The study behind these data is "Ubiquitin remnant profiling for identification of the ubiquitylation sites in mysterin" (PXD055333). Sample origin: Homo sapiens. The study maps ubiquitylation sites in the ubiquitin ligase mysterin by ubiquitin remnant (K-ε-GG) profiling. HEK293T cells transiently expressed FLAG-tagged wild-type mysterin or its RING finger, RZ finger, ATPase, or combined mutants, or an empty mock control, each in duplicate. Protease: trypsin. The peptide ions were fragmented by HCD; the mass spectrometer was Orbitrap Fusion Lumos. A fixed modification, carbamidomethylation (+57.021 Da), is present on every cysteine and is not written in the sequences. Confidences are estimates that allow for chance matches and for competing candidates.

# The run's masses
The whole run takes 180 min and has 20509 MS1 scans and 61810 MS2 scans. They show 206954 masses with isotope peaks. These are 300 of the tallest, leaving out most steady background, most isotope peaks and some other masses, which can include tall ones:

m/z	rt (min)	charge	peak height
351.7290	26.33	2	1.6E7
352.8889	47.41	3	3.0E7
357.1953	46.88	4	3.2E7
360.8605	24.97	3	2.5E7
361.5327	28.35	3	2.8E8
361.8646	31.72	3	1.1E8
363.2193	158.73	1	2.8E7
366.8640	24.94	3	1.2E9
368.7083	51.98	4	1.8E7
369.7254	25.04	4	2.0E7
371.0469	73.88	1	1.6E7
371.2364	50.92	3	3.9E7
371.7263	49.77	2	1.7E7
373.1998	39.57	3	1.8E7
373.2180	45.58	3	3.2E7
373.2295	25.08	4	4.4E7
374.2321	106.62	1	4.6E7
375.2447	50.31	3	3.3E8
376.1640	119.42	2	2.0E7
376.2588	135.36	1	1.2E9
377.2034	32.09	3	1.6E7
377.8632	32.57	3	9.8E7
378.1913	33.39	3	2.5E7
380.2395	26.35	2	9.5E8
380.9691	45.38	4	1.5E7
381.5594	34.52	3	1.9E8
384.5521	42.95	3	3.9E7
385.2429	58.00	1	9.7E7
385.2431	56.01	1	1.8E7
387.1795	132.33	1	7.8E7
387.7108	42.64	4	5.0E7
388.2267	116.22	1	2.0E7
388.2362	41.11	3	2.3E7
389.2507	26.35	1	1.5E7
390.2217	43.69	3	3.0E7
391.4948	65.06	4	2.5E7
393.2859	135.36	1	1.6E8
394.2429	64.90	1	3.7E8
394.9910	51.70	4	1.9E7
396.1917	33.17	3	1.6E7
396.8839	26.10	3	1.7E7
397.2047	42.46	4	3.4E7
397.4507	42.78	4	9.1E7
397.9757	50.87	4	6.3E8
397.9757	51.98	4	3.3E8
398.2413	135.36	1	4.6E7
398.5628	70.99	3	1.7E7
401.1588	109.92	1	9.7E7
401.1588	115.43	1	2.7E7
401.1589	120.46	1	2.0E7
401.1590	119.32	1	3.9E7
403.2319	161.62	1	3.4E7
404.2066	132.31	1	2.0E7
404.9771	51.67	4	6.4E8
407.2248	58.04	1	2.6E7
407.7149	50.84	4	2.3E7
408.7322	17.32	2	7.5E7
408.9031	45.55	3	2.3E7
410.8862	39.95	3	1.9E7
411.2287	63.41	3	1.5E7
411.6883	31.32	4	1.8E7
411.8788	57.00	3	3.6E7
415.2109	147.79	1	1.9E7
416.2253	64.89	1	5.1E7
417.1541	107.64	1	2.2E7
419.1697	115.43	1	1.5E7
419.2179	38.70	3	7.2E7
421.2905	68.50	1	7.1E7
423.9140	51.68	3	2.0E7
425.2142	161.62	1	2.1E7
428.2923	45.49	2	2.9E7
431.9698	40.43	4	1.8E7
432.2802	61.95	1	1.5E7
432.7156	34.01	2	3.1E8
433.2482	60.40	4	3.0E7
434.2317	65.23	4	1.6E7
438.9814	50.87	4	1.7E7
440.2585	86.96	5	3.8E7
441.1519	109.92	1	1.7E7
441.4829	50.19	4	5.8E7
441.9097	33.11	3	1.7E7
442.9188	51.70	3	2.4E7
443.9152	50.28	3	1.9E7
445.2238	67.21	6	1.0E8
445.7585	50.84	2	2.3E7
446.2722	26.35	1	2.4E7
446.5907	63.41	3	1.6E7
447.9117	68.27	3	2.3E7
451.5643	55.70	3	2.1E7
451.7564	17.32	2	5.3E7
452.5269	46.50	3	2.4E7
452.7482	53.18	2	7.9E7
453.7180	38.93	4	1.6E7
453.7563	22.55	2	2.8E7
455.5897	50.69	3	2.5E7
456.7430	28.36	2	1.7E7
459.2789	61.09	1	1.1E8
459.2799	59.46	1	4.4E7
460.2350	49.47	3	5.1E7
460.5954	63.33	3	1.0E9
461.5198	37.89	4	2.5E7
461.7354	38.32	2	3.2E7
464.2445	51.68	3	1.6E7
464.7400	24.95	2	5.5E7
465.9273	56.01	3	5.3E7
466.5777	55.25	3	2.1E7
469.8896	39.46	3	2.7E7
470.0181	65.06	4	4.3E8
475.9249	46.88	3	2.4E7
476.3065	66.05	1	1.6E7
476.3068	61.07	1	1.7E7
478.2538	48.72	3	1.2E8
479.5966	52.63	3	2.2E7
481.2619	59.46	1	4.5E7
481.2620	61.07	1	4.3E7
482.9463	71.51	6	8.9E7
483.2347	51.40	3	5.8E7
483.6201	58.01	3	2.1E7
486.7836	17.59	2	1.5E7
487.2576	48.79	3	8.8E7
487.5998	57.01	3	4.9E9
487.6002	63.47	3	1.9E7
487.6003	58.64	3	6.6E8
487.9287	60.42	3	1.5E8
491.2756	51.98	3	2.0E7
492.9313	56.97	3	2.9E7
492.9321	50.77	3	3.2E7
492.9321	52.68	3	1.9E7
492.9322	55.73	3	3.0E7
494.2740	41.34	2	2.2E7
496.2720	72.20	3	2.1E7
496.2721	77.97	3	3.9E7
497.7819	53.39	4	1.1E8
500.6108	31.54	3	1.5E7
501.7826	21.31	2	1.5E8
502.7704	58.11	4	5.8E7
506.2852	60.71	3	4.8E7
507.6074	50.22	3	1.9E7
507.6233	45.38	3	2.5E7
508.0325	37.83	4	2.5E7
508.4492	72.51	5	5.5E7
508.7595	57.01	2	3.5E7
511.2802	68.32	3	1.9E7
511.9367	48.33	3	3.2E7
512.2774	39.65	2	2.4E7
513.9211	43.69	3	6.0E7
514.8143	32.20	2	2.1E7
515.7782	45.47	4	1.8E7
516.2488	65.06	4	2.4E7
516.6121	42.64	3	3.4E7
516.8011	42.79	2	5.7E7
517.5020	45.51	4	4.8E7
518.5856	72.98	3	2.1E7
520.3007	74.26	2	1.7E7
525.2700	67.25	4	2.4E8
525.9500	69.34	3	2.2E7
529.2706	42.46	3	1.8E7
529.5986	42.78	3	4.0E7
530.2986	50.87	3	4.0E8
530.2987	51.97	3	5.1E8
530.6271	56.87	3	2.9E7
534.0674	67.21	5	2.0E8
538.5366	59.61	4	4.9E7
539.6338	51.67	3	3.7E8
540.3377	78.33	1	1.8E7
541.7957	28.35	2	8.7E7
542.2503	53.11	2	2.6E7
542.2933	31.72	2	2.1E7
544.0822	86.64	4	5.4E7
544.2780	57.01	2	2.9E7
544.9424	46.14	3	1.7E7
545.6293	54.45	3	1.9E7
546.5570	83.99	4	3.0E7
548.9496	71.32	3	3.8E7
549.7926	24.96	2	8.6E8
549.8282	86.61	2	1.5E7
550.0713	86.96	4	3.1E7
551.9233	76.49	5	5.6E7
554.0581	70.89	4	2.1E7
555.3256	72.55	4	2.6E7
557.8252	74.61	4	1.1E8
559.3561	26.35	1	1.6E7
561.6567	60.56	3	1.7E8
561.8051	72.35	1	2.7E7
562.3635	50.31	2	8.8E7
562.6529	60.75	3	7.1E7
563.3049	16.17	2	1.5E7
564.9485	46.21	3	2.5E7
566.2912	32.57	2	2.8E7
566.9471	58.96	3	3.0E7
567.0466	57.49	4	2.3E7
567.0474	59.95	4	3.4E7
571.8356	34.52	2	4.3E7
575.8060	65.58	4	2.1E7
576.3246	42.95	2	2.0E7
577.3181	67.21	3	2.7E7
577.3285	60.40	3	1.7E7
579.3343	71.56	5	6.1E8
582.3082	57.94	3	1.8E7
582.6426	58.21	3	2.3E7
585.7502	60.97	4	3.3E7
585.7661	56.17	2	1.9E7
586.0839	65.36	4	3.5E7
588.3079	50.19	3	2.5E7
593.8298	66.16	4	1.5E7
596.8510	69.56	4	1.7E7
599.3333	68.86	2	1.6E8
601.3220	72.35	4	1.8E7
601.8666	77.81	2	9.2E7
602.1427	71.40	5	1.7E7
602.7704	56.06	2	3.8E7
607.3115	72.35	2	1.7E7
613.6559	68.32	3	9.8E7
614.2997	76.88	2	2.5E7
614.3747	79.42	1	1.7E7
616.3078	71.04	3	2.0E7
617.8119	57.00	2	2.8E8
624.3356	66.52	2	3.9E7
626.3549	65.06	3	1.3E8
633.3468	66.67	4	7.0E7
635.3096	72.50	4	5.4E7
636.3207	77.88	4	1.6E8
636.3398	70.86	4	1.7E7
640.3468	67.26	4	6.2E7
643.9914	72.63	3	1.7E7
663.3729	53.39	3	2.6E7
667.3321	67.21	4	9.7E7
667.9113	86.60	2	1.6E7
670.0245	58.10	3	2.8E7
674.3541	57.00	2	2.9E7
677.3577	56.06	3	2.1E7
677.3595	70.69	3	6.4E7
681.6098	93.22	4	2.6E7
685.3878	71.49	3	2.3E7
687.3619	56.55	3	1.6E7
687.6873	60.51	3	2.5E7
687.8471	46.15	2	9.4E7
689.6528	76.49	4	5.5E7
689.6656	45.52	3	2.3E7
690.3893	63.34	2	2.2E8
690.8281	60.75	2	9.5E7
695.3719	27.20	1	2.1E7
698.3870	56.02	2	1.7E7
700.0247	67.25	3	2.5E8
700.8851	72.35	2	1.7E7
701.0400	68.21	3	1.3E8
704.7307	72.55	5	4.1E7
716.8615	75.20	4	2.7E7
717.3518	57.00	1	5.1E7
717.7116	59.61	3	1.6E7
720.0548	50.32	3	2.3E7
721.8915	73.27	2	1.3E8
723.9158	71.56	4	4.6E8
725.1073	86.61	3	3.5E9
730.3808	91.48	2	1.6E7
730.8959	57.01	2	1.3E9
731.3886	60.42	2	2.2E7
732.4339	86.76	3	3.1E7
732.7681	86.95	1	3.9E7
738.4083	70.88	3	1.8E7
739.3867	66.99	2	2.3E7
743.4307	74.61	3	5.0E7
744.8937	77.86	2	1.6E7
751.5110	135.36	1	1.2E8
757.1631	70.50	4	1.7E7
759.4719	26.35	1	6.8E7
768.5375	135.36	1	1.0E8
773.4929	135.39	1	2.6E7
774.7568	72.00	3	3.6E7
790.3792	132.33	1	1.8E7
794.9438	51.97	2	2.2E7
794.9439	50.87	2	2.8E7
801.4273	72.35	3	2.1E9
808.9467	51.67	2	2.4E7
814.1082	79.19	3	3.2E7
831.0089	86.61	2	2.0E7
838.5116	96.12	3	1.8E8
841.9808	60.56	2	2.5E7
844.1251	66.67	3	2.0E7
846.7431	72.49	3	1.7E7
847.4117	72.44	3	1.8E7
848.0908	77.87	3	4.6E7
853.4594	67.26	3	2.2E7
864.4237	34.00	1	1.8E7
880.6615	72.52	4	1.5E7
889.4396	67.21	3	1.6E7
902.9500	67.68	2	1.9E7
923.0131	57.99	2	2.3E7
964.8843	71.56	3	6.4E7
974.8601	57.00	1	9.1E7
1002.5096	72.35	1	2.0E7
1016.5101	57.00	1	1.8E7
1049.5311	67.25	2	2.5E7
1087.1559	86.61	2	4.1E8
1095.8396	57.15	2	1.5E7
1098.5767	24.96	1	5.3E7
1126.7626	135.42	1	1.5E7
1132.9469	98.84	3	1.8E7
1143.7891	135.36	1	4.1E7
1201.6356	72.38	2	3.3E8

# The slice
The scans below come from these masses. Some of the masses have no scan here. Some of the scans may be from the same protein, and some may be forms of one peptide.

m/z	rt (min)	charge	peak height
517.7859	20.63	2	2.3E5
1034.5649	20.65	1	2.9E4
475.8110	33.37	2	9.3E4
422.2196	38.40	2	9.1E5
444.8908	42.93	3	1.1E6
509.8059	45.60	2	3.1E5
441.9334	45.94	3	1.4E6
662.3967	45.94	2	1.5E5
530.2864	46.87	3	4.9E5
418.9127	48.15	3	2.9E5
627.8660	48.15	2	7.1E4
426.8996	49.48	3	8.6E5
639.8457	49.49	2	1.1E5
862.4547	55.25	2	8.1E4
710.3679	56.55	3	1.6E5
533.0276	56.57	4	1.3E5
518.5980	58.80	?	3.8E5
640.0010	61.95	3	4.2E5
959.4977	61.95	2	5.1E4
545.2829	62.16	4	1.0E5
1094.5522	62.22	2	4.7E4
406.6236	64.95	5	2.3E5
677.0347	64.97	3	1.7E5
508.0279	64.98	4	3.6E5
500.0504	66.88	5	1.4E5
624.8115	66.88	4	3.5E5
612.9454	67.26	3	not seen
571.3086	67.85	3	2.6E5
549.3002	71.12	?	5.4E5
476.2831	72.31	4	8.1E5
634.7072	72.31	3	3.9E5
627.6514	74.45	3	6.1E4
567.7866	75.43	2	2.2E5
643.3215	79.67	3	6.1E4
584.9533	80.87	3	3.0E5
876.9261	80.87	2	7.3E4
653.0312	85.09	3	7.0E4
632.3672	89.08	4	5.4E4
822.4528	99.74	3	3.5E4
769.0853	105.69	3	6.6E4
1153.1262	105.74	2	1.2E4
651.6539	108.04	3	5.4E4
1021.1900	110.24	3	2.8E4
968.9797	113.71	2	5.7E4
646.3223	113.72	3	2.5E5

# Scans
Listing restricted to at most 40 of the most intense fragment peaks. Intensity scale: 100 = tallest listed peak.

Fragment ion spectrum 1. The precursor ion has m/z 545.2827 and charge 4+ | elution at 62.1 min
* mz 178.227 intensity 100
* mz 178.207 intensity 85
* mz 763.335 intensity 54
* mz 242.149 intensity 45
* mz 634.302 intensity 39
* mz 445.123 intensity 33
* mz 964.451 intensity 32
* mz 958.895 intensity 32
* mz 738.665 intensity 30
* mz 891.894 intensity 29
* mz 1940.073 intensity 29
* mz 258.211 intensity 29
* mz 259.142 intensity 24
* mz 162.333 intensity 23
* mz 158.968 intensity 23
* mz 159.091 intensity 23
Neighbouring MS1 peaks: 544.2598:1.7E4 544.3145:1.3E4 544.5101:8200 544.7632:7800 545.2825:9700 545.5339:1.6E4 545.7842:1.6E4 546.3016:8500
ID: IQQLHPANAK[+114.0429]TVEWDWK (tentative)
Fragment matches: W immonium = 159.091, b2 = 242.149, y4 = 634.302, y5 = 763.335

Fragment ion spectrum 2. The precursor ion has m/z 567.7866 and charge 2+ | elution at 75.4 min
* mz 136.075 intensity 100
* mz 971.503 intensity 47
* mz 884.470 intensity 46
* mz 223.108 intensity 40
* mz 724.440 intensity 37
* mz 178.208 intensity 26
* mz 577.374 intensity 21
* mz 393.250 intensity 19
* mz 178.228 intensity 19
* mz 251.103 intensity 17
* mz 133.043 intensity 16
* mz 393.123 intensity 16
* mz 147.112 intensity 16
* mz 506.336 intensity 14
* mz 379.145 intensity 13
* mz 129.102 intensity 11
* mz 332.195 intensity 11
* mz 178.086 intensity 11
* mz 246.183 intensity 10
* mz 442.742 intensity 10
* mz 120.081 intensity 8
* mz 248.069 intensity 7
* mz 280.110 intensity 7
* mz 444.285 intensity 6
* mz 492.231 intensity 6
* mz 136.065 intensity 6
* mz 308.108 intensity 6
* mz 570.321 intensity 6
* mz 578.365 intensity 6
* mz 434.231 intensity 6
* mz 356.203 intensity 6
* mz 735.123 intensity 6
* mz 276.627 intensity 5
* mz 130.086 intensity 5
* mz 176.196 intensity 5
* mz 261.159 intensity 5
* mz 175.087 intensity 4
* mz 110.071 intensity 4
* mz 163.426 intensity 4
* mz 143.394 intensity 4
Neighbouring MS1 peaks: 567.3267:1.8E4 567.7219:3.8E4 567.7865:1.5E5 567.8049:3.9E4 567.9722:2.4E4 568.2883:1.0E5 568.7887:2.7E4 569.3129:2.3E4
ID: YSCFALFVK (firm)
Fragment matches: F immonium = 120.081, y1-18 = 129.102, y1-17 = 130.086, C(cam) immonium = 133.043, Y immonium = 136.075, y1 = 147.112, a2 = 223.108, y2 = 246.183, int(SC) = 248.069, b2 = 251.103, int(LF) = 261.159, int(CF-28) = 280.110, int(CF) = 308.108, int(FAL) = 332.195, int(CFA) = 379.145, b3-18 = 393.123, y3 = 393.250, y7-17(2+) = 434.231, y7(2+) = 442.742, int(CFAL) = 492.231, y4 = 506.336, y5 = 577.374, y6 = 724.440, y7 = 884.470, y8 = 971.503

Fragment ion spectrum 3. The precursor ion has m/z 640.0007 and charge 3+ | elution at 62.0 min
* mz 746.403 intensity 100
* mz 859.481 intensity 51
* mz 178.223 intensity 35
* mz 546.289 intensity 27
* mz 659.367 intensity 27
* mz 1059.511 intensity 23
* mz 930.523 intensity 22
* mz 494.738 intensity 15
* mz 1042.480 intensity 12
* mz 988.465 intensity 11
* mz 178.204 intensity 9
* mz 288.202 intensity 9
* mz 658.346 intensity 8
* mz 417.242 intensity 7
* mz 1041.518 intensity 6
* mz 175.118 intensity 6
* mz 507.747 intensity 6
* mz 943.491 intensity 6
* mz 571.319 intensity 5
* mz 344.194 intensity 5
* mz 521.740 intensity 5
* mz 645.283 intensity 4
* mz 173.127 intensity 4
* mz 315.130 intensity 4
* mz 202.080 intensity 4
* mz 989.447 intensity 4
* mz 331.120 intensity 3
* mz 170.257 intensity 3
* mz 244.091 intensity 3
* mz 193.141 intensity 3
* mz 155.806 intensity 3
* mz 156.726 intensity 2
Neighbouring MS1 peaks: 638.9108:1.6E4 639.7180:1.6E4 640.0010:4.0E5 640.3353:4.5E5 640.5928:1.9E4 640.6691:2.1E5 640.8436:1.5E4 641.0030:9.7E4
ID: TK[+114.0429]NLSSNEAISLEEIR (firm)
Fragment matches: y1 = 175.118, int(SN) = 202.080, int(NE) = 244.091, y2 = 288.202, int(NEA) = 315.130, b2 = 344.194, y3 = 417.242, b8(2+) = 494.738, b9-17(2+) = 521.740, y4 = 546.289, b4 = 571.319, b5 = 658.346, y5 = 659.367, y6 = 746.403, y7 = 859.481, y8 = 930.523, b8 = 988.465, b9-17 = 1042.480, b9 = 1059.511

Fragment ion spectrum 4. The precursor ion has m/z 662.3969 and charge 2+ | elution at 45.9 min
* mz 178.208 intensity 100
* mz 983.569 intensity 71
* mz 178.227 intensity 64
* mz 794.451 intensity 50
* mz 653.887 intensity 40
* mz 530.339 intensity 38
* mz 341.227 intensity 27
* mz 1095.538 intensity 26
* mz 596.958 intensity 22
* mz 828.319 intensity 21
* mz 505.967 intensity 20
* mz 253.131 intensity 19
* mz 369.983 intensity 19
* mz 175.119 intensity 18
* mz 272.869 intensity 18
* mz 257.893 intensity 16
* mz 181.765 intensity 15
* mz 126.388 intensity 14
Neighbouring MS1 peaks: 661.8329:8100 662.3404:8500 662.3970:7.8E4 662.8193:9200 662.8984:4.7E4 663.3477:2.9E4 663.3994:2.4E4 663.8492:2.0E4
ID: AIRPQIDLK[+114.0429]R (good)
Fragment matches: y1 = 175.119, b3 = 341.227, y3 = 530.339, p-17(2+) = 653.887, b7 = 794.451, y7 = 983.569

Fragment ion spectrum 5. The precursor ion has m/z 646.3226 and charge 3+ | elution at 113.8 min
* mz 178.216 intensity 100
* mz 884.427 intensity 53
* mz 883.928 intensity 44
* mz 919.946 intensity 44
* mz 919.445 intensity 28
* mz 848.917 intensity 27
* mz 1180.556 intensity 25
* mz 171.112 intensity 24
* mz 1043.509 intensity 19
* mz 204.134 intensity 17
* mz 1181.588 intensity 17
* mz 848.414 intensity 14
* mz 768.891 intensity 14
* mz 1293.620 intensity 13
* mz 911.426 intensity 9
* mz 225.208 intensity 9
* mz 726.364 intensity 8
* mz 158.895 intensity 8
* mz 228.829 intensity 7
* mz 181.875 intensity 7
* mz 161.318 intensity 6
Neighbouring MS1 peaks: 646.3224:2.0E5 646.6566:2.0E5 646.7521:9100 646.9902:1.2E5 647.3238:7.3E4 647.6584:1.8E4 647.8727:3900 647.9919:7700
ID: VAACELLHSMVMFMLGK (good)
Fragment matches: b2 = 171.112, y2 = 204.134, y6 = 726.364, y14(2+) = 848.414, y14(2+)+i = 848.917, y15(2+) = 883.928, y15(2+)+i = 884.427, y16(2+) = 919.445, y16(2+)+i = 919.946, y9 = 1043.509, y10 = 1180.556

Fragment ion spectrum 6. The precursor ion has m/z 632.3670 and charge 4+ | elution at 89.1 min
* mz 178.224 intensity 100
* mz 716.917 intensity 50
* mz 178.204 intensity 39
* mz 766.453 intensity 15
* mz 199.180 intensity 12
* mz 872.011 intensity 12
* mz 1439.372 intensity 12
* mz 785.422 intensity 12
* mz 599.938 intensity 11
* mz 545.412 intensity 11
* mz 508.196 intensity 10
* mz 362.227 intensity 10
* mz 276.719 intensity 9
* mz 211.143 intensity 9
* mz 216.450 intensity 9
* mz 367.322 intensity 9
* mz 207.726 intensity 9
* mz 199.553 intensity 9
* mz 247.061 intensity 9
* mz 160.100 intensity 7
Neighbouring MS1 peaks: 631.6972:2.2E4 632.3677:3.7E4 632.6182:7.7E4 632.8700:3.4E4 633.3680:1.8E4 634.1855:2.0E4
ID: LIQMLGEPLVPQLQDK[+114.0429]VHLLK (tentative) / LIQMLGEPLVPQLQDKVHLLK[+114.0429] (speculative)
Fragment matches (best match): a2 = 199.180, y11(2+) = 716.917, y12(2+) = 766.453, b7 = 785.422

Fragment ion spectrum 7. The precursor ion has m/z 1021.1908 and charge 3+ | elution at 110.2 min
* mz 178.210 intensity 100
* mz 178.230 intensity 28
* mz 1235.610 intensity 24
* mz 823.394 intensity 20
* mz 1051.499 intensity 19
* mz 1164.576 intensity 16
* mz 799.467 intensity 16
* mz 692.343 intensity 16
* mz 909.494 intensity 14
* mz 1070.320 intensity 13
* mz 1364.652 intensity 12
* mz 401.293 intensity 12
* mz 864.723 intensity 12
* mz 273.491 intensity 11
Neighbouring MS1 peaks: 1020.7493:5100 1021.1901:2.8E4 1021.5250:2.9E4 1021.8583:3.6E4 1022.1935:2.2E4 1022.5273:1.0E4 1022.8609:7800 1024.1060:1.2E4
ID: LTSAIAK[+114.0429]QEDVSVQLEALDIMADMLSR (good)
Fragment matches: y6 = 692.343, b7 = 799.467, y7 = 823.394, y9 = 1051.499, y10 = 1164.576, y11 = 1235.610, y12 = 1364.652

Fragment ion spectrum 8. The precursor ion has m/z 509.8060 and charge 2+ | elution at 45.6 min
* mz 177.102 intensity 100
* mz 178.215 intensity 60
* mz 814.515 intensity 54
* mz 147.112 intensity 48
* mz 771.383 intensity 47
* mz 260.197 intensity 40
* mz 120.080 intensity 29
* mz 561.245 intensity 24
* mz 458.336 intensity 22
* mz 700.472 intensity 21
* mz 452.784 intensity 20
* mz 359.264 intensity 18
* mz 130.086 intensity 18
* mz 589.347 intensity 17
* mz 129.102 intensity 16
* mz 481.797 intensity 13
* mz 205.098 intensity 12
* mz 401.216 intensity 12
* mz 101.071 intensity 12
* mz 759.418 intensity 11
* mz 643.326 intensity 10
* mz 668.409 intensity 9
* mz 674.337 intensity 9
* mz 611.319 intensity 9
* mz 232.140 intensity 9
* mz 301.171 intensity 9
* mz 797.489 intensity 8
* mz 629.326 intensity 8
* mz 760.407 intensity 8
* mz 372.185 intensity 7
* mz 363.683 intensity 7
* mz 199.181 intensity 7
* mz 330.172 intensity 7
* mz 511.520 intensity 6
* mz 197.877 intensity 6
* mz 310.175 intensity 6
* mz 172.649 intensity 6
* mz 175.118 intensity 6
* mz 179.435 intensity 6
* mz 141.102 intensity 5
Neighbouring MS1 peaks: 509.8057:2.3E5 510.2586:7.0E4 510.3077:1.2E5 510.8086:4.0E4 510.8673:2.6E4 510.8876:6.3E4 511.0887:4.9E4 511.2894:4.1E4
ID: GFNK[+114.0429]VVLK (firm)
Fragment matches: F immonium = 120.080, y1-18 = 129.102, y1-17 = 130.086, y1 = 147.112, a2 = 177.102, b2 = 205.098, y2 = 260.197, y3 = 359.264, y4 = 458.336, b5-17 = 643.326, y5 = 700.472, b6 = 759.418, y6-17 = 797.489, y6 = 814.515

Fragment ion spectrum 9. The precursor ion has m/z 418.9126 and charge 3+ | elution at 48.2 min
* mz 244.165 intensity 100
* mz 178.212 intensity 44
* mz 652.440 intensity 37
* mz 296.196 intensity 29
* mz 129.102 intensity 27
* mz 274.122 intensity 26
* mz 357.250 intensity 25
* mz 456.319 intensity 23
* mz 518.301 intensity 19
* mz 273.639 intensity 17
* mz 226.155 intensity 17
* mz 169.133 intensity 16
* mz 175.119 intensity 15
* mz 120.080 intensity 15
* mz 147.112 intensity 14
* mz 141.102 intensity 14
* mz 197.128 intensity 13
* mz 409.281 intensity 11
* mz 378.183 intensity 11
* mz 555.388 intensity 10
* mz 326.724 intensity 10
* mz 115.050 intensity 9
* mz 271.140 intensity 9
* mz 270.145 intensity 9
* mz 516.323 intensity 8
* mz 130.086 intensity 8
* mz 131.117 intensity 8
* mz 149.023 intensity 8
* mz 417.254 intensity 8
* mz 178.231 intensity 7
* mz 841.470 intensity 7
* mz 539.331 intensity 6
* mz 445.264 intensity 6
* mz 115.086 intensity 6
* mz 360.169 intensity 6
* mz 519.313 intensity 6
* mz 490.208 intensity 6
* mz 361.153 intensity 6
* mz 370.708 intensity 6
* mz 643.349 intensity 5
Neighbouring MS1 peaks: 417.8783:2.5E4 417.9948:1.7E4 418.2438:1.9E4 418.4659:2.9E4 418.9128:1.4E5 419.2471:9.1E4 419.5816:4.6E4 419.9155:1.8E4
ID: ICSK[+114.0429]PVVLPK (firm)
Fragment matches: y1-18 = 129.102, y1-17 = 130.086, y1 = 147.112, int(PV-28) = 169.133, int(PV) = 197.128, y2-18 = 226.155, y2 = 244.165, b2 = 274.122, int(PVV) = 296.196, y6(2+) = 326.724, y3 = 357.250, b3 = 361.153, int(PVVL) = 409.281, y4 = 456.319, int(CSK[+114.0429]) = 490.208, y5 = 555.388, y6 = 652.440

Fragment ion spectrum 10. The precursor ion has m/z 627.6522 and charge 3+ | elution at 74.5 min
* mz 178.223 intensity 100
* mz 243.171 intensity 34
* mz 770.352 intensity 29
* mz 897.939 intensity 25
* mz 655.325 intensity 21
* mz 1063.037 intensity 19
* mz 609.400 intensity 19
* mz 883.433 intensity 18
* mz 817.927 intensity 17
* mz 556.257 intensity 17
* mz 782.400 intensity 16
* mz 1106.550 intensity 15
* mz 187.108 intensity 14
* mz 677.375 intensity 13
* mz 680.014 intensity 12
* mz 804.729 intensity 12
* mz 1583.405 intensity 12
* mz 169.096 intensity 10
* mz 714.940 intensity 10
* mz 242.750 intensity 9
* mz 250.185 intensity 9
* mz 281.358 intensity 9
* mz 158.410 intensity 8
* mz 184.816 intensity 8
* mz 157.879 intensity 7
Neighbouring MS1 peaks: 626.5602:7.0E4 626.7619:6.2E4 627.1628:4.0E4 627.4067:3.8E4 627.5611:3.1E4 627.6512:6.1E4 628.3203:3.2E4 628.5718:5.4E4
ID: K[+114.0429]MGYYKILDVMYSR (fair) / KMGYYK[+114.0429]ILDVMYSR (speculative)
Fragment matches (best match): y4 = 556.257, y5 = 655.325, y6 = 770.352, y7 = 883.433

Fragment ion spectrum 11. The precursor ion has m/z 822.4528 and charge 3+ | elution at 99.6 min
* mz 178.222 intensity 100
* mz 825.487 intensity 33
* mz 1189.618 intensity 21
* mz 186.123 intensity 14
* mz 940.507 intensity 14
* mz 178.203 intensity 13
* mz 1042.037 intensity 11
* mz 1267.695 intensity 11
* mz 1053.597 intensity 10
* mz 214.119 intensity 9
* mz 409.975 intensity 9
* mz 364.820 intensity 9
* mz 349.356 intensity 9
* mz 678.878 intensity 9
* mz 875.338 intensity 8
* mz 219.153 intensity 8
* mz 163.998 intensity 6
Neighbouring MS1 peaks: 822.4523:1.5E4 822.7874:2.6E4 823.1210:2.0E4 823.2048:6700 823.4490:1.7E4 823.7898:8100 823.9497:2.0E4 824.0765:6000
ID: NVVAECLGK[+114.0429]LTLIDPETLLPR (tentative)
Fragment matches: a2 = 186.123, b2 = 214.119, y7 = 825.487, y8 = 940.507, y9 = 1053.597

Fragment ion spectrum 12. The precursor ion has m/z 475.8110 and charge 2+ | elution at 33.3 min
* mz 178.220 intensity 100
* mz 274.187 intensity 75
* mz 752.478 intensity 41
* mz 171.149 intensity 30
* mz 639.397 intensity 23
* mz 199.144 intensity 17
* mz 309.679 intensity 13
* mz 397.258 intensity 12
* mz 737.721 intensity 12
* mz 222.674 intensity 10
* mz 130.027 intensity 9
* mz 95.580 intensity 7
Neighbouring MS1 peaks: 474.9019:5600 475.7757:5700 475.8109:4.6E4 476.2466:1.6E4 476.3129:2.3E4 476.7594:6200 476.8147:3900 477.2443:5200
ID: VVLK[+114.0429]HLK (firm)
Fragment matches: a2 = 171.149, b2 = 199.144, y3 = 397.258, y4 = 639.397, y5 = 752.478

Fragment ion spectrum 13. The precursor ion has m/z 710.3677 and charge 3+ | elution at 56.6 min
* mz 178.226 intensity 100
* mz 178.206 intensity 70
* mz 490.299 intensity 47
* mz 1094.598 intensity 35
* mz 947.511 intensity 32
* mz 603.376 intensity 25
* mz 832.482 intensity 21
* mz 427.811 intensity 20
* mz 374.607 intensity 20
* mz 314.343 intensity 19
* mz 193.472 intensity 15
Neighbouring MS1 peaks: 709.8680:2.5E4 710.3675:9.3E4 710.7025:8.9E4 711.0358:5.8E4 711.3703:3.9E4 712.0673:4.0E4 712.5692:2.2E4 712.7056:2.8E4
ID: FTK[+114.0429]LNESTFDTQITK[+114.0429]K (speculative)
Fragment matches: y3 = 490.299, y4 = 603.376, y6 = 832.482, y7 = 947.511, y8 = 1094.598

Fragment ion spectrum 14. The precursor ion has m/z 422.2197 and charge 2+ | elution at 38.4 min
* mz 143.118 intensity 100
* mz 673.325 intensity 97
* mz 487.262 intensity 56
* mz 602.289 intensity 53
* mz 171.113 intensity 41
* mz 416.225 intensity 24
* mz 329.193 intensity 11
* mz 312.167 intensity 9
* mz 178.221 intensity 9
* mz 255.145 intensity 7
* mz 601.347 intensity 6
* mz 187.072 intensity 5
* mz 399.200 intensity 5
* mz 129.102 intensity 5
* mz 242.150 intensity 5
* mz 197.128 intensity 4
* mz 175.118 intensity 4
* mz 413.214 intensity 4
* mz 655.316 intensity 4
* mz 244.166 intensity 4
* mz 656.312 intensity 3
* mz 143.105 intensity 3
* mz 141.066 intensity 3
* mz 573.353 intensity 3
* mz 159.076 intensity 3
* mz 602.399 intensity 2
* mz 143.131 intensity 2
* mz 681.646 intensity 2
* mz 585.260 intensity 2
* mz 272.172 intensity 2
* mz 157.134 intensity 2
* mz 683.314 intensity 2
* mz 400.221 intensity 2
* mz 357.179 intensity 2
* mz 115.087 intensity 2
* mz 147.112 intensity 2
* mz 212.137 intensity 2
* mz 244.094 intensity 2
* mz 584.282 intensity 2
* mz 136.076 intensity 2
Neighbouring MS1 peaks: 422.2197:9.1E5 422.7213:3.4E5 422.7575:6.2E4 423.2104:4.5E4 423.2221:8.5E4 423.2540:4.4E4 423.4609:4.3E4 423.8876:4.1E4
ID: GLADASGPR (firm)
Fragment matches: int(AS-18) = 141.066, a2 = 143.118, int(AS) = 159.076, b2 = 171.113, y1 = 175.118, int(AD) = 187.072, b3 = 242.150, y2-17 = 255.145, y2 = 272.172, y3-17 = 312.167, y3 = 329.193, b4 = 357.179, y4-17 = 399.200, p-18(2+) = 413.214, y4 = 416.225, y5 = 487.262, y6-18 = 584.282, y6-17 = 585.260, y6 = 602.289, y7-18 = 655.316, y7 = 673.325

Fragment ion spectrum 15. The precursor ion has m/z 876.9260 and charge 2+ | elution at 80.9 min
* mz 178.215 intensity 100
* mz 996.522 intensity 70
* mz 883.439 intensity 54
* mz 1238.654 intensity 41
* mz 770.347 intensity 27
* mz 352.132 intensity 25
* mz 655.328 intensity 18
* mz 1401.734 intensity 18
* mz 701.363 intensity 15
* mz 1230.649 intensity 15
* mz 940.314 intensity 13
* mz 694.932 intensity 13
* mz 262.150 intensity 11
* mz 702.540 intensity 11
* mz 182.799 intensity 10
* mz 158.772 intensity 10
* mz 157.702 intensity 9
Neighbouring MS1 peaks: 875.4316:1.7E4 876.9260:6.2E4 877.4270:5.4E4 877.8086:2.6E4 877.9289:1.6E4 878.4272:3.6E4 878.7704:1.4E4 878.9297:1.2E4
ID: MGYYK[+114.0429]ILDVMYSR (firm)
Fragment matches: y2 = 262.150, b3 = 352.132, y5 = 655.328, y10(2+) = 701.363, y6 = 770.347, y7 = 883.439, y8 = 996.522, y9 = 1238.654, y10 = 1401.734

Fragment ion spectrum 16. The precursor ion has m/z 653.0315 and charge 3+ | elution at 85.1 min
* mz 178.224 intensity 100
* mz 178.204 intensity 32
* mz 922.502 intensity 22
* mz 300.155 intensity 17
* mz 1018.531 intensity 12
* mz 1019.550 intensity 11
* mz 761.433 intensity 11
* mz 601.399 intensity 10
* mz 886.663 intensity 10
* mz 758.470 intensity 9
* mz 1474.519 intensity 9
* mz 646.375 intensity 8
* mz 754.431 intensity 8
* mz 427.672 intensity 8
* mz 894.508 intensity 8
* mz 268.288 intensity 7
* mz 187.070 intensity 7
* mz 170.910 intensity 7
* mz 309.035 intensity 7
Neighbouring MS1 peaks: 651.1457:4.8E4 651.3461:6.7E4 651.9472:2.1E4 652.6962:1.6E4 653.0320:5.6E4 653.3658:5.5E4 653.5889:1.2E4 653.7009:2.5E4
ID: IGELFSK[+114.0429]FYGELALKK (tentative) / IGELFSKFYGELALK[+114.0429]K (speculative)
Fragment matches (best match): b3 = 300.155, y7 = 758.470, y15(2+) = 922.502, b8-18 = 1018.531

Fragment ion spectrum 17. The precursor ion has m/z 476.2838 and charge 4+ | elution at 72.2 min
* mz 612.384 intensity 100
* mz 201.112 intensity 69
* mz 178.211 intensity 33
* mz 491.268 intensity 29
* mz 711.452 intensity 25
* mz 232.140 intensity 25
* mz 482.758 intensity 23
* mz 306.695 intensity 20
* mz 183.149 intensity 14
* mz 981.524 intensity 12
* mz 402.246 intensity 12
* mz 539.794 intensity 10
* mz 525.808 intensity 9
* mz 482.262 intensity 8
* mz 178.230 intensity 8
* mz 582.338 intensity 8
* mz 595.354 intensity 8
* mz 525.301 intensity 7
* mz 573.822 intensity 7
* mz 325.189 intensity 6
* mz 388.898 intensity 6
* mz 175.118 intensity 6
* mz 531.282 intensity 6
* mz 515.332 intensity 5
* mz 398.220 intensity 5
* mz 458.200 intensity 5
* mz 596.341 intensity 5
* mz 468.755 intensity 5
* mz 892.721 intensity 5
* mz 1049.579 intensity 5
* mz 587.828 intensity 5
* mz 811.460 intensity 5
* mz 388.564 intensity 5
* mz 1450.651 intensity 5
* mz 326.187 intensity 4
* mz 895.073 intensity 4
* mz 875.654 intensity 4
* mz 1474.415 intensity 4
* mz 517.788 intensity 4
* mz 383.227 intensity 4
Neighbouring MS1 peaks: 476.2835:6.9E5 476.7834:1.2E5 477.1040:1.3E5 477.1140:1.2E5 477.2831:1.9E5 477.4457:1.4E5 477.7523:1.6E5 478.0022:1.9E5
ID: FLHGK[+114.0429]LGNPIVPLNIR (firm)
Fragment matches: y1 = 175.118, y5(2+) = 306.695, int(NPI) = 325.189, b3 = 398.220, y3 = 402.246, b8-18(2+) = 482.262, b8-17(2+) = 482.758, b8(2+) = 491.268, y4 = 515.332, b9-17(2+) = 531.282, b9(2+) = 539.794, b10-17(2+) = 587.828, y5-17 = 595.354, b10(2+) = 596.341, y5 = 612.384, y6 = 711.452, b8 = 981.524

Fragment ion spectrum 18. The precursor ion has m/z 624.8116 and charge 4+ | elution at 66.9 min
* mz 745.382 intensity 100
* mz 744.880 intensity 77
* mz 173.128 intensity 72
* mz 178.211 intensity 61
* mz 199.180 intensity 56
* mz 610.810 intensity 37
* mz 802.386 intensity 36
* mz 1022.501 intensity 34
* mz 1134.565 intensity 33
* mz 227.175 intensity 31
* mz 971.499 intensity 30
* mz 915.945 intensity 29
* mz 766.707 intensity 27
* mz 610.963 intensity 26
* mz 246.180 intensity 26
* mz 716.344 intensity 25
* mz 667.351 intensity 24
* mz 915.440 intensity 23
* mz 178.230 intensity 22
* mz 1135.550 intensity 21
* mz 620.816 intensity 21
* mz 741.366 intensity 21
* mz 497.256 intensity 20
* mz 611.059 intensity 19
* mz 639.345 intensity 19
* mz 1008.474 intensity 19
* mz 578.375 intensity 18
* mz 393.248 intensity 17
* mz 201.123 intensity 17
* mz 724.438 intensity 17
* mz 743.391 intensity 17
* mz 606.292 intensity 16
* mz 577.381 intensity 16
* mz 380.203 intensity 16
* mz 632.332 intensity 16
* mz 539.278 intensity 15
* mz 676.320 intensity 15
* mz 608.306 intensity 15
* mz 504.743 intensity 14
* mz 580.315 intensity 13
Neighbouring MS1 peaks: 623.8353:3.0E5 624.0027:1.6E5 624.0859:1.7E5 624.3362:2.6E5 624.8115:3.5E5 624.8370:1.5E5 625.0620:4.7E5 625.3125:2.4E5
Relative to scan 2, the neutral mass is about 1361.66 Da heavier. Recurring here: scan 2's y2, y3, y6 and y8.
ID: SLK[+114.0429]HSPEDPEKYSCFALFVK (firm)
Fragment matches: a2 = 173.128, b2 = 201.123, y2 = 246.180, y3 = 393.248, b8(2+) = 504.743, b4 = 580.315, b5 = 667.351, y6 = 724.438, y12(2+) = 744.880, y12(2+)+i = 745.382, y13(2+) = 802.386, y15(2+) = 915.440, y15(2+)+i = 915.945, y8 = 971.499, b8 = 1008.474, y9 = 1134.565

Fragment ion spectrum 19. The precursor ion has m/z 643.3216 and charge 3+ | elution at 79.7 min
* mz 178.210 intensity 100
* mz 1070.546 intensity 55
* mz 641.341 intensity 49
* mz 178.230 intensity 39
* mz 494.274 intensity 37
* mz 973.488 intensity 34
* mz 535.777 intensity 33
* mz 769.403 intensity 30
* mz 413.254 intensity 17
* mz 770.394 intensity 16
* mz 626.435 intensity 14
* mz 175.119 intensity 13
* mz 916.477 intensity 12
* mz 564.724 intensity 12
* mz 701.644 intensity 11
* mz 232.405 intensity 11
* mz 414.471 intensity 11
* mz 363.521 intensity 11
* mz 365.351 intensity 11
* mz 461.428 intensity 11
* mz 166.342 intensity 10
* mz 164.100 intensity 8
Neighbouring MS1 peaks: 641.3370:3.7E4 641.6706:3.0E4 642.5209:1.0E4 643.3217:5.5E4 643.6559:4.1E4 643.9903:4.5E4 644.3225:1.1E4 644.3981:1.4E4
ID: GDCLK[+114.0429]VAPGFQFFATR (good)
Fragment matches: y1 = 175.119, int(K[+114.0429]VA) = 413.254, y4 = 494.274, y9(2+) = 535.777, y5 = 641.341, y6 = 769.403, y7 = 916.477, y8 = 973.488, y9 = 1070.546

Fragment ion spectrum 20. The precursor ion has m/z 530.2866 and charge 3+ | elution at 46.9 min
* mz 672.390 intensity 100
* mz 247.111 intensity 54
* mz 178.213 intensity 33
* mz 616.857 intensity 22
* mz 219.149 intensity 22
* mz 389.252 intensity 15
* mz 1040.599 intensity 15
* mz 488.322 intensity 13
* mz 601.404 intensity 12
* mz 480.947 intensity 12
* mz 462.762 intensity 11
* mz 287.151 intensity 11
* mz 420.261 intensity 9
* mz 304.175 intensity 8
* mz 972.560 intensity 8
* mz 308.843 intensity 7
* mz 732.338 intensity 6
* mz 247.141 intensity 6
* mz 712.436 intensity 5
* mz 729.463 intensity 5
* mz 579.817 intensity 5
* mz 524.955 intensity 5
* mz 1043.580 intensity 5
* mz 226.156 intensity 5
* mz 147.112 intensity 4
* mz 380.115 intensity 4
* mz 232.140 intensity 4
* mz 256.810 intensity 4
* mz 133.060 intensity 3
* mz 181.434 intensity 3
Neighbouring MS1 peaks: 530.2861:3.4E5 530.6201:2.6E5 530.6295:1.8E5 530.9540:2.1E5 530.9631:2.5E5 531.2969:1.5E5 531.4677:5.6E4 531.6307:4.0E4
ID: VFANNADQQLVK[+114.0429]K (firm)
Fragment matches: y1 = 147.112, a2 = 219.149, b2 = 247.141, y2 = 389.252, y3 = 488.322, y4 = 601.404, y5-17 = 712.436, y5 = 729.463, b7 = 732.338, y7 = 972.560, y8 = 1043.580

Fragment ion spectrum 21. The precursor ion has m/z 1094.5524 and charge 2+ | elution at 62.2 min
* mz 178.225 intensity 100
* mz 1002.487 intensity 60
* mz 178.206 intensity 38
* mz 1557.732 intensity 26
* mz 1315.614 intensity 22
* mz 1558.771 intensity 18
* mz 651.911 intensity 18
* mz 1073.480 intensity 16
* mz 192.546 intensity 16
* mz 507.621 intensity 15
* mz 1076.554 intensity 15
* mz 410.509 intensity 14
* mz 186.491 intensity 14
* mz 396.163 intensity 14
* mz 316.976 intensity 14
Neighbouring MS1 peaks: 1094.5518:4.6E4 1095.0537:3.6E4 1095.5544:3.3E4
ID: IAPYSVEIK[+114.0429]NTCTSVYTK (tentative)
Fragment matches: y16(2+) = 1002.487, y9 = 1073.480, y10 = 1315.614, y12 = 1557.732

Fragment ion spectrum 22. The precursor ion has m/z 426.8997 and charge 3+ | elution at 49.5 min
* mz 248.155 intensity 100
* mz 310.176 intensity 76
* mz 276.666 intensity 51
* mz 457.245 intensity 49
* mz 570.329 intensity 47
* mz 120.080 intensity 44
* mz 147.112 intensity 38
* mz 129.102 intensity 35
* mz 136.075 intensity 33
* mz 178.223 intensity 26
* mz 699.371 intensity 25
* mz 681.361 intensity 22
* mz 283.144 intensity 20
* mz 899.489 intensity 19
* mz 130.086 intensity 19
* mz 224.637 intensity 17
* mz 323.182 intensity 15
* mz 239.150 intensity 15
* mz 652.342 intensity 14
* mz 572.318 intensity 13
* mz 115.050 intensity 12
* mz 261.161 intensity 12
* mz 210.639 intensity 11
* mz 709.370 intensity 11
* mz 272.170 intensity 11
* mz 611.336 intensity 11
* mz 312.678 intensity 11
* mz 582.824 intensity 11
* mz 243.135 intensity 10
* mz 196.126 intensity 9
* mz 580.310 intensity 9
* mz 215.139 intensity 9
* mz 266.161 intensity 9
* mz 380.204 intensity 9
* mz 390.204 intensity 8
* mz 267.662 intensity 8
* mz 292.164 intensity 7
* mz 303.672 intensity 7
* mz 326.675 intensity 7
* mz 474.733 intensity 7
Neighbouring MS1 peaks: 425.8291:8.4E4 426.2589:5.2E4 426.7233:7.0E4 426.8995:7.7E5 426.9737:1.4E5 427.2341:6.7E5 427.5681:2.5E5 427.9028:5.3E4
ID: HK[+114.0429]SIELFYK (firm)
Fragment matches: F immonium = 120.080, y1-18 = 129.102, y1-17 = 130.086, Y immonium = 136.075, y1 = 147.112, int(IE-28) = 215.139, int(IE) = 243.135, int(LF) = 261.161, y2-18 = 292.164, y2 = 310.176, b2 = 380.204, int(ELF) = 390.204, y3 = 457.245, y4 = 570.329, y5-18 = 681.361, y5 = 699.371, b5 = 709.370, y7 = 899.489

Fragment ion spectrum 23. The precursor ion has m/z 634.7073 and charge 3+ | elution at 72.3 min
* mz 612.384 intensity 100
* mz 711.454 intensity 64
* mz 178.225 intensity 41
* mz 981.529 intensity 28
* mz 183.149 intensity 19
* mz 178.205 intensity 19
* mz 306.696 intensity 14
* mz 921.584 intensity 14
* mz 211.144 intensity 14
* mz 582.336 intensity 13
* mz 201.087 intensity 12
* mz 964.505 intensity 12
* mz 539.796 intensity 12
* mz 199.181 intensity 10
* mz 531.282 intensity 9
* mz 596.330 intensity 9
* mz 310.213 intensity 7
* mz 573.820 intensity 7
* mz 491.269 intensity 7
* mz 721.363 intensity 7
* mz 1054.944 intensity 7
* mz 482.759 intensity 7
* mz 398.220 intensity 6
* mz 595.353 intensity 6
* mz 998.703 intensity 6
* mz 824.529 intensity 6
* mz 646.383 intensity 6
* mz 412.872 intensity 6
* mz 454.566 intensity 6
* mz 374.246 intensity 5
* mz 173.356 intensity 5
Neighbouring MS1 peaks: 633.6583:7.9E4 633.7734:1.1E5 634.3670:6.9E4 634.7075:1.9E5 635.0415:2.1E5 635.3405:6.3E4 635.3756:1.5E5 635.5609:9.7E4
Same neutral mass as scan 17, in a different charge state and at about the same time. The peaks in common include that scan's b3, b8, b8(2+), b9(2+), y5, y5(2+) and y6.
ID: FLHGK[+114.0429]LGNPIVPLNIR (good)
Fragment matches: int(PI-28) = 183.149, int(PI) = 211.144, y5(2+) = 306.696, int(PIV) = 310.213, b3 = 398.220, b8-17(2+) = 482.759, b8(2+) = 491.269, b9-17(2+) = 531.282, b9(2+) = 539.796, y5-17 = 595.353, y5 = 612.384, y6 = 711.454, y8 = 921.584, b8-17 = 964.505, b8 = 981.529

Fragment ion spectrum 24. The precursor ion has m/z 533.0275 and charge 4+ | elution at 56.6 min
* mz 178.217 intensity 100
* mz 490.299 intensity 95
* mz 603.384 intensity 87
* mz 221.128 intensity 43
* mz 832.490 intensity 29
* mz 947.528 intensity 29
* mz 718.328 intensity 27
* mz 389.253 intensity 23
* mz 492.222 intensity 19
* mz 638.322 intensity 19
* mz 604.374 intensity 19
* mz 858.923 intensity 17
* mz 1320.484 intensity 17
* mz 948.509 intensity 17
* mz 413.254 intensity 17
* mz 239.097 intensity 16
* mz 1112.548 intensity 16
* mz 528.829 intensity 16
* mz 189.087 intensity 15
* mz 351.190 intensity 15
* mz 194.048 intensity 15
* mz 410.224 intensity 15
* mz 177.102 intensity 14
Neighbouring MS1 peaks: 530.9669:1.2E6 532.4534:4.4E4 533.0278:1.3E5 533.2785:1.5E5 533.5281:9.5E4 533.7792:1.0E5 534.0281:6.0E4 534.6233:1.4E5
ID: FTK[+114.0429]LNESTFDTQITK[+114.0429]K (speculative)
Fragment matches: int(ST) = 189.087, a2 = 221.128, y2 = 389.253, y3 = 490.299, y4 = 603.384, y6 = 832.490

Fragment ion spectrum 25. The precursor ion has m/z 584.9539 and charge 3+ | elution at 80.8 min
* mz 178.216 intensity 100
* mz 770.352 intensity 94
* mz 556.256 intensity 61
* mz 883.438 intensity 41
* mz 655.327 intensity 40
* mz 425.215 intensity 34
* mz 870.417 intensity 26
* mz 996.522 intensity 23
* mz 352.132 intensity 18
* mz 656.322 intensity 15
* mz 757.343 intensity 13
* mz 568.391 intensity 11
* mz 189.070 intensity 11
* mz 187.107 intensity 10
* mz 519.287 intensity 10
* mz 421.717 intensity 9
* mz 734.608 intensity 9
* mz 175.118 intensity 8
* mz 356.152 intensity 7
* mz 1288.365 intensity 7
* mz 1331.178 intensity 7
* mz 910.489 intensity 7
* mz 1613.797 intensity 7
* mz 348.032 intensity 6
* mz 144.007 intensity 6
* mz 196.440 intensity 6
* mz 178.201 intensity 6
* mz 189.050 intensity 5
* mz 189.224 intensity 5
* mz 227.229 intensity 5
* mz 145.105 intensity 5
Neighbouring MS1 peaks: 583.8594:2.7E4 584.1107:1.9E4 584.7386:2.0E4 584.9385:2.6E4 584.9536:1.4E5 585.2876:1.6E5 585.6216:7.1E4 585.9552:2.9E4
The same neutral mass as scan 15, at another charge and at about the same time. Shared peaks include that scan's b3, y5, y6, y7 and y8.
ID: MGYYK[+114.0429]ILDVMYSR (firm)
Fragment matches: y1 = 175.118, b2 = 189.070, b3 = 352.132, y3 = 425.215, y4 = 556.256, y5 = 655.327, b5 = 757.343, y6 = 770.352, b6 = 870.417, y7 = 883.438, y8 = 996.522

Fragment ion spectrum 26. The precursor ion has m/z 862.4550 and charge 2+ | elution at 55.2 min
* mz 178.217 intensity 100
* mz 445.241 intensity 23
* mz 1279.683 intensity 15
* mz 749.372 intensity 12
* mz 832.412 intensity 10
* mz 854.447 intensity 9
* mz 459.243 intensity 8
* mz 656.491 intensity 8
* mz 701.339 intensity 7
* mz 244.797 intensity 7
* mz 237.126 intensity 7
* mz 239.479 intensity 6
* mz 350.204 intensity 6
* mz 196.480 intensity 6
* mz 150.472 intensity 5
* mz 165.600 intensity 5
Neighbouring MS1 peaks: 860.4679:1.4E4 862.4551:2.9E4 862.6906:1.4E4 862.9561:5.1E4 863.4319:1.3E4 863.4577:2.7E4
ID: LIFEK[+114.0429]FSGKDPNSK (tentative) / LIFEKFSGK[+114.0429]DPNSK (speculative)
Fragment matches (best match): y4 = 445.241, y12(2+) = 749.372, y8 = 832.412, b10 = 1279.683

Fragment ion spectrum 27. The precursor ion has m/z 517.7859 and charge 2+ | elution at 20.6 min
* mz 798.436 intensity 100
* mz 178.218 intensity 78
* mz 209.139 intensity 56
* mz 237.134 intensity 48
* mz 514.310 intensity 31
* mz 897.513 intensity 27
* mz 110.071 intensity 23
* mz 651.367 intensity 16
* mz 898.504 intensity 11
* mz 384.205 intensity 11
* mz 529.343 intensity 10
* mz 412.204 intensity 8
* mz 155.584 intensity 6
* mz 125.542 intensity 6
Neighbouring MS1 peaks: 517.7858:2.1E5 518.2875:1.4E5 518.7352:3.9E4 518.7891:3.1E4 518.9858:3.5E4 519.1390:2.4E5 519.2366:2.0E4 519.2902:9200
ID: HVFHPK[+114.0429]R (firm)
Fragment matches: H immonium = 110.071, a2 = 209.139, b2 = 237.134, b3 = 384.205, y3 = 514.310, y4 = 651.367, y5 = 798.436, y6 = 897.513

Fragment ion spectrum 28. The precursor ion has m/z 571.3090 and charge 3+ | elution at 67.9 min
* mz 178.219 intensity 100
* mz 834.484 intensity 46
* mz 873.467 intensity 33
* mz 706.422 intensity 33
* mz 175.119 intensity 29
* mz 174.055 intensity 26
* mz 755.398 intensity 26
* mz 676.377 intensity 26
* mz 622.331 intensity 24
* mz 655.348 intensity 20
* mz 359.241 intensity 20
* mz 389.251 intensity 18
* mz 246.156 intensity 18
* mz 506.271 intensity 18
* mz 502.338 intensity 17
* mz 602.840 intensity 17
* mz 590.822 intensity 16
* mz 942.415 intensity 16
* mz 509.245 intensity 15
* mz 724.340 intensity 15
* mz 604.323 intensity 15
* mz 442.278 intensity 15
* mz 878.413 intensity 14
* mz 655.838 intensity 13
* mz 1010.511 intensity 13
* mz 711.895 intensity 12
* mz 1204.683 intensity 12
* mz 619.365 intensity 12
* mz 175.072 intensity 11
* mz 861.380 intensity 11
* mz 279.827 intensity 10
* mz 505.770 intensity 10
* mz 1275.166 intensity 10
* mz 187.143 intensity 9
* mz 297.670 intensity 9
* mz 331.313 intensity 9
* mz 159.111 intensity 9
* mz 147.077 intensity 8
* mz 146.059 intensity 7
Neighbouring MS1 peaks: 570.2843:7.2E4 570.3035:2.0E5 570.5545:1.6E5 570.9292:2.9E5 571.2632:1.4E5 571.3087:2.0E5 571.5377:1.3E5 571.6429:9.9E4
ID: SSSVFAGK[+114.0429]QGFITLR (firm)
Fragment matches: a2 = 147.077, b2 = 175.072, y1 = 175.119, y3 = 389.251, y4 = 502.338, y10(2+) = 602.840, y11(2+) = 676.377, y6 = 706.422, y7 = 834.484, y10 = 1204.683

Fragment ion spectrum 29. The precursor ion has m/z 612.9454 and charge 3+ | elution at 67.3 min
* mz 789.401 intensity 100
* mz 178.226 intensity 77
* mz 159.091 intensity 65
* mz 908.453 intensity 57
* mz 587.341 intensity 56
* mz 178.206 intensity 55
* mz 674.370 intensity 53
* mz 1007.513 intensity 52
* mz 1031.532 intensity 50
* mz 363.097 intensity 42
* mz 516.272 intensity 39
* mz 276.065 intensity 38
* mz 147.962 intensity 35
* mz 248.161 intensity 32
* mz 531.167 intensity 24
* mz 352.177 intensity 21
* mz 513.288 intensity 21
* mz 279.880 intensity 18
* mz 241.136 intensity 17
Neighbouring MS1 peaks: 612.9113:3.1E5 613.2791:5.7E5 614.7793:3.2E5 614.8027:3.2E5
ID: CDSWWAK[+114.0429]DSPLETK (firm)
Fragment matches: W immonium = 159.091, y2 = 248.161, b2 = 276.065, b3 = 363.097, y8(2+) = 516.272, b4-18 = 531.167, y5 = 587.341, y6 = 674.370, y7 = 789.401, y8 = 1031.532

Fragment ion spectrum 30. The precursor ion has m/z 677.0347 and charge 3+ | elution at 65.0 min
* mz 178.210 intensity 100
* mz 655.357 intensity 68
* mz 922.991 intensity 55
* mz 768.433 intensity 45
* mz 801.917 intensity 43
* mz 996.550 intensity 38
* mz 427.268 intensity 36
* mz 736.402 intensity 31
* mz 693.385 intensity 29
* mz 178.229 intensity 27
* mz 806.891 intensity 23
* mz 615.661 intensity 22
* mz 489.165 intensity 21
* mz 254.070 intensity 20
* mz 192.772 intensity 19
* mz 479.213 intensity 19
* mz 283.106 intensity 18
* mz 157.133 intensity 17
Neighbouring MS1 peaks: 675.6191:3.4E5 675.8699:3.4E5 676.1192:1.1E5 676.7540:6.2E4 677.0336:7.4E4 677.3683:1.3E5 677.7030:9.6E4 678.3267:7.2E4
ID: ALK[+114.0429]MSPYKDILETHLR (good)
Fragment matches: a2 = 157.133, b3 = 427.268, y14(3+) = 615.661, y5 = 655.357, y12(2+) = 736.402, y6 = 768.433, y13(2+) = 801.917, y14(2+) = 922.991, y8 = 996.550

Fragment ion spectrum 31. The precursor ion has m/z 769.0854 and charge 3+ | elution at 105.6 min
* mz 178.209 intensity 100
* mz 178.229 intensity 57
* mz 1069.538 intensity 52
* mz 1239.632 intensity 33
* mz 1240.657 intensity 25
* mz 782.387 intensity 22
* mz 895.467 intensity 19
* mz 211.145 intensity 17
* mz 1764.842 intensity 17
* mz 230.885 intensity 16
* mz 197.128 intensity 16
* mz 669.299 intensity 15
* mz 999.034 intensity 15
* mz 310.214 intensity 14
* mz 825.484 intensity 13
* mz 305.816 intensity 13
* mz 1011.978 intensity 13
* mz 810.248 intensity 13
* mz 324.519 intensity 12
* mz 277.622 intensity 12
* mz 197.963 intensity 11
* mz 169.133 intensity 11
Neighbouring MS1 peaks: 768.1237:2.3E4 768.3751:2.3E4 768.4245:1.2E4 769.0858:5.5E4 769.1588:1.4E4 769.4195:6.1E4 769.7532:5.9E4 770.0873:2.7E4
ID: LPVLAGCLK[+114.0429]GLSSLLCNFTK (good)
Fragment matches: b2 = 211.145, b3 = 310.214, y5 = 669.299, y6 = 782.387, y7 = 895.467, y9 = 1069.538, y11 = 1239.632

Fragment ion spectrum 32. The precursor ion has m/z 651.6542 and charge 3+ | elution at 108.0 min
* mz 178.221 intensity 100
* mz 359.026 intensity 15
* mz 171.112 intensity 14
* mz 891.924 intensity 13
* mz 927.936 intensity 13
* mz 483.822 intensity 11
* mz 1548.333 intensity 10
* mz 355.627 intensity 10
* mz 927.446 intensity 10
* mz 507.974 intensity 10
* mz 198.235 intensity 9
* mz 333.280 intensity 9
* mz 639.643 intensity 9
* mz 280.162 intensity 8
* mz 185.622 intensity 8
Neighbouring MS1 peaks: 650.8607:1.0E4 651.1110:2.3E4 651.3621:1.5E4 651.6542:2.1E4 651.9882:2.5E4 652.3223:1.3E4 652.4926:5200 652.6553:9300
ID: VAACELLHSM[+15.9949]VMFMLGK (speculative) / VAACELLHSMVMFM[+15.9949]LGK (speculative) / VAACELLHSMVM[+15.9949]FMLGK (speculative)
Fragment matches (best match): b2 = 171.112, y15(2+) = 891.924, y16(2+) = 927.446

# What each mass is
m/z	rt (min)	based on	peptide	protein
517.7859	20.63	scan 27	HVFHPK[+114.0429]R	PRKDC
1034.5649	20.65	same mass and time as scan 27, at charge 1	HVFHPK[+114.0429]R	PRKDC
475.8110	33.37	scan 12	VVLK[+114.0429]HLK	PRKDC
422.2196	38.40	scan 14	GLADASGPR	SLC26A6
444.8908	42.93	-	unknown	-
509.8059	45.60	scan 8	GFNK[+114.0429]VVLK	PRKDC
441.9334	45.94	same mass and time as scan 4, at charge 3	AIRPQIDLK[+114.0429]R	PRKDC
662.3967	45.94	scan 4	AIRPQIDLK[+114.0429]R	PRKDC
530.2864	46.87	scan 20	VFANNADQQLVK[+114.0429]K	PCID2
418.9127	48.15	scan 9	ICSK[+114.0429]PVVLPK	PRKDC
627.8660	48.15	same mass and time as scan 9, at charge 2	ICSK[+114.0429]PVVLPK	PRKDC
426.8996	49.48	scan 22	HK[+114.0429]SIELFYK	PRKDC
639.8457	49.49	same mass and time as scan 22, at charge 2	HK[+114.0429]SIELFYK	PRKDC
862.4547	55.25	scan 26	LIFEK[+114.0429]FSGKDPNSK (only a guess)	PRKDC, if the peptide is right
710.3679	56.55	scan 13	FTK[+114.0429]LNESTFDTQITK[+114.0429]K (only a guess)	PRKDC, if the peptide is right
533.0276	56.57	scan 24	FTK[+114.0429]LNESTFDTQITK[+114.0429]K (only a guess)	PRKDC, if the peptide is right
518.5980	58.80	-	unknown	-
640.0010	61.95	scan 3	TK[+114.0429]NLSSNEAISLEEIR	PRKDC
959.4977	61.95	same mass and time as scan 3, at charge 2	TK[+114.0429]NLSSNEAISLEEIR	PRKDC
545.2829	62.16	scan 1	IQQLHPANAK[+114.0429]TVEWDWK (uncertain)	SIMC1, if the peptide is right
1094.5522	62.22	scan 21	IAPYSVEIK[+114.0429]NTCTSVYTK (uncertain)	PRKDC, if the peptide is right
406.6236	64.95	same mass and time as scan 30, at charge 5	ALK[+114.0429]MSPYKDILETHLR	PRKDC
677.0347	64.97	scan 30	ALK[+114.0429]MSPYKDILETHLR	PRKDC
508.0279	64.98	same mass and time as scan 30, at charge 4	ALK[+114.0429]MSPYKDILETHLR	PRKDC
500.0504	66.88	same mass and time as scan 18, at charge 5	SLK[+114.0429]HSPEDPEKYSCFALFVK	PRKDC
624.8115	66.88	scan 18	SLK[+114.0429]HSPEDPEKYSCFALFVK	PRKDC
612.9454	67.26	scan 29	CDSWWAK[+114.0429]DSPLETK	PRKDC
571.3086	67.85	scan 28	SSSVFAGK[+114.0429]QGFITLR	MDN1
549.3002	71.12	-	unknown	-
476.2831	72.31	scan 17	FLHGK[+114.0429]LGNPIVPLNIR	PRKDC
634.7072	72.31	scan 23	FLHGK[+114.0429]LGNPIVPLNIR	PRKDC
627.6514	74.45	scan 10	K[+114.0429]MGYYKILDVMYSR (site uncertain)	PRKDC
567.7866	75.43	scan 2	YSCFALFVK	PRKDC
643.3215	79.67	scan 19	GDCLK[+114.0429]VAPGFQFFATR	MDN1
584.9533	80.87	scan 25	MGYYK[+114.0429]ILDVMYSR	PRKDC
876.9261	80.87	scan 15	MGYYK[+114.0429]ILDVMYSR	PRKDC
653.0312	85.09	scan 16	IGELFSK[+114.0429]FYGELALKK (uncertain)	PRKDC, if the peptide is right
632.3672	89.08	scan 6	LIQMLGEPLVPQLQDK[+114.0429]VHLLK (only a guess)	SIMC1, if the peptide is right
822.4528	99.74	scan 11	NVVAECLGK[+114.0429]LTLIDPETLLPR (uncertain)	CAND1, if the peptide is right
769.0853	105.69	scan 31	LPVLAGCLK[+114.0429]GLSSLLCNFTK	PRKDC
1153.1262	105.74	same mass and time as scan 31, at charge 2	LPVLAGCLK[+114.0429]GLSSLLCNFTK	PRKDC
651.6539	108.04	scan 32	VAACELLHSM[+15.9949]VMFMLGK (only a guess)	PRKDC, if the peptide is right
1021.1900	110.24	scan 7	LTSAIAK[+114.0429]QEDVSVQLEALDIMADMLSR	CAND1
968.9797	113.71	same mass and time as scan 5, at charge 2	VAACELLHSMVMFMLGK	PRKDC
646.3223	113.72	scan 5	VAACELLHSMVMFMLGK	PRKDC

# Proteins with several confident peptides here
- Scans 2, 3, 4, 5, 8, 9, 10, 12, 15, 17, 18, 22, 23, 25, 27, 29, 30 and 31: 16 peptides of DNA-dependent protein kinase catalytic subunit (PRKDC, P78527). These scans cover residues 217-236, 255-264, 490-499, 690-709, 825-835, 837-852, 928-944, 1185-1193, 1405-1420, 1629-1642, 1870-1883, 2128-2143 and 2222-2228 of its 4128 residues. Scans 13, 16, 21, 24, 26 and 32 may belong here too.
- Scans 19 and 28: 2 peptides of Midasin (MDN1, Q9NU22). These scans cover residues 429-444 and 1259-1273 of its 5596 residues.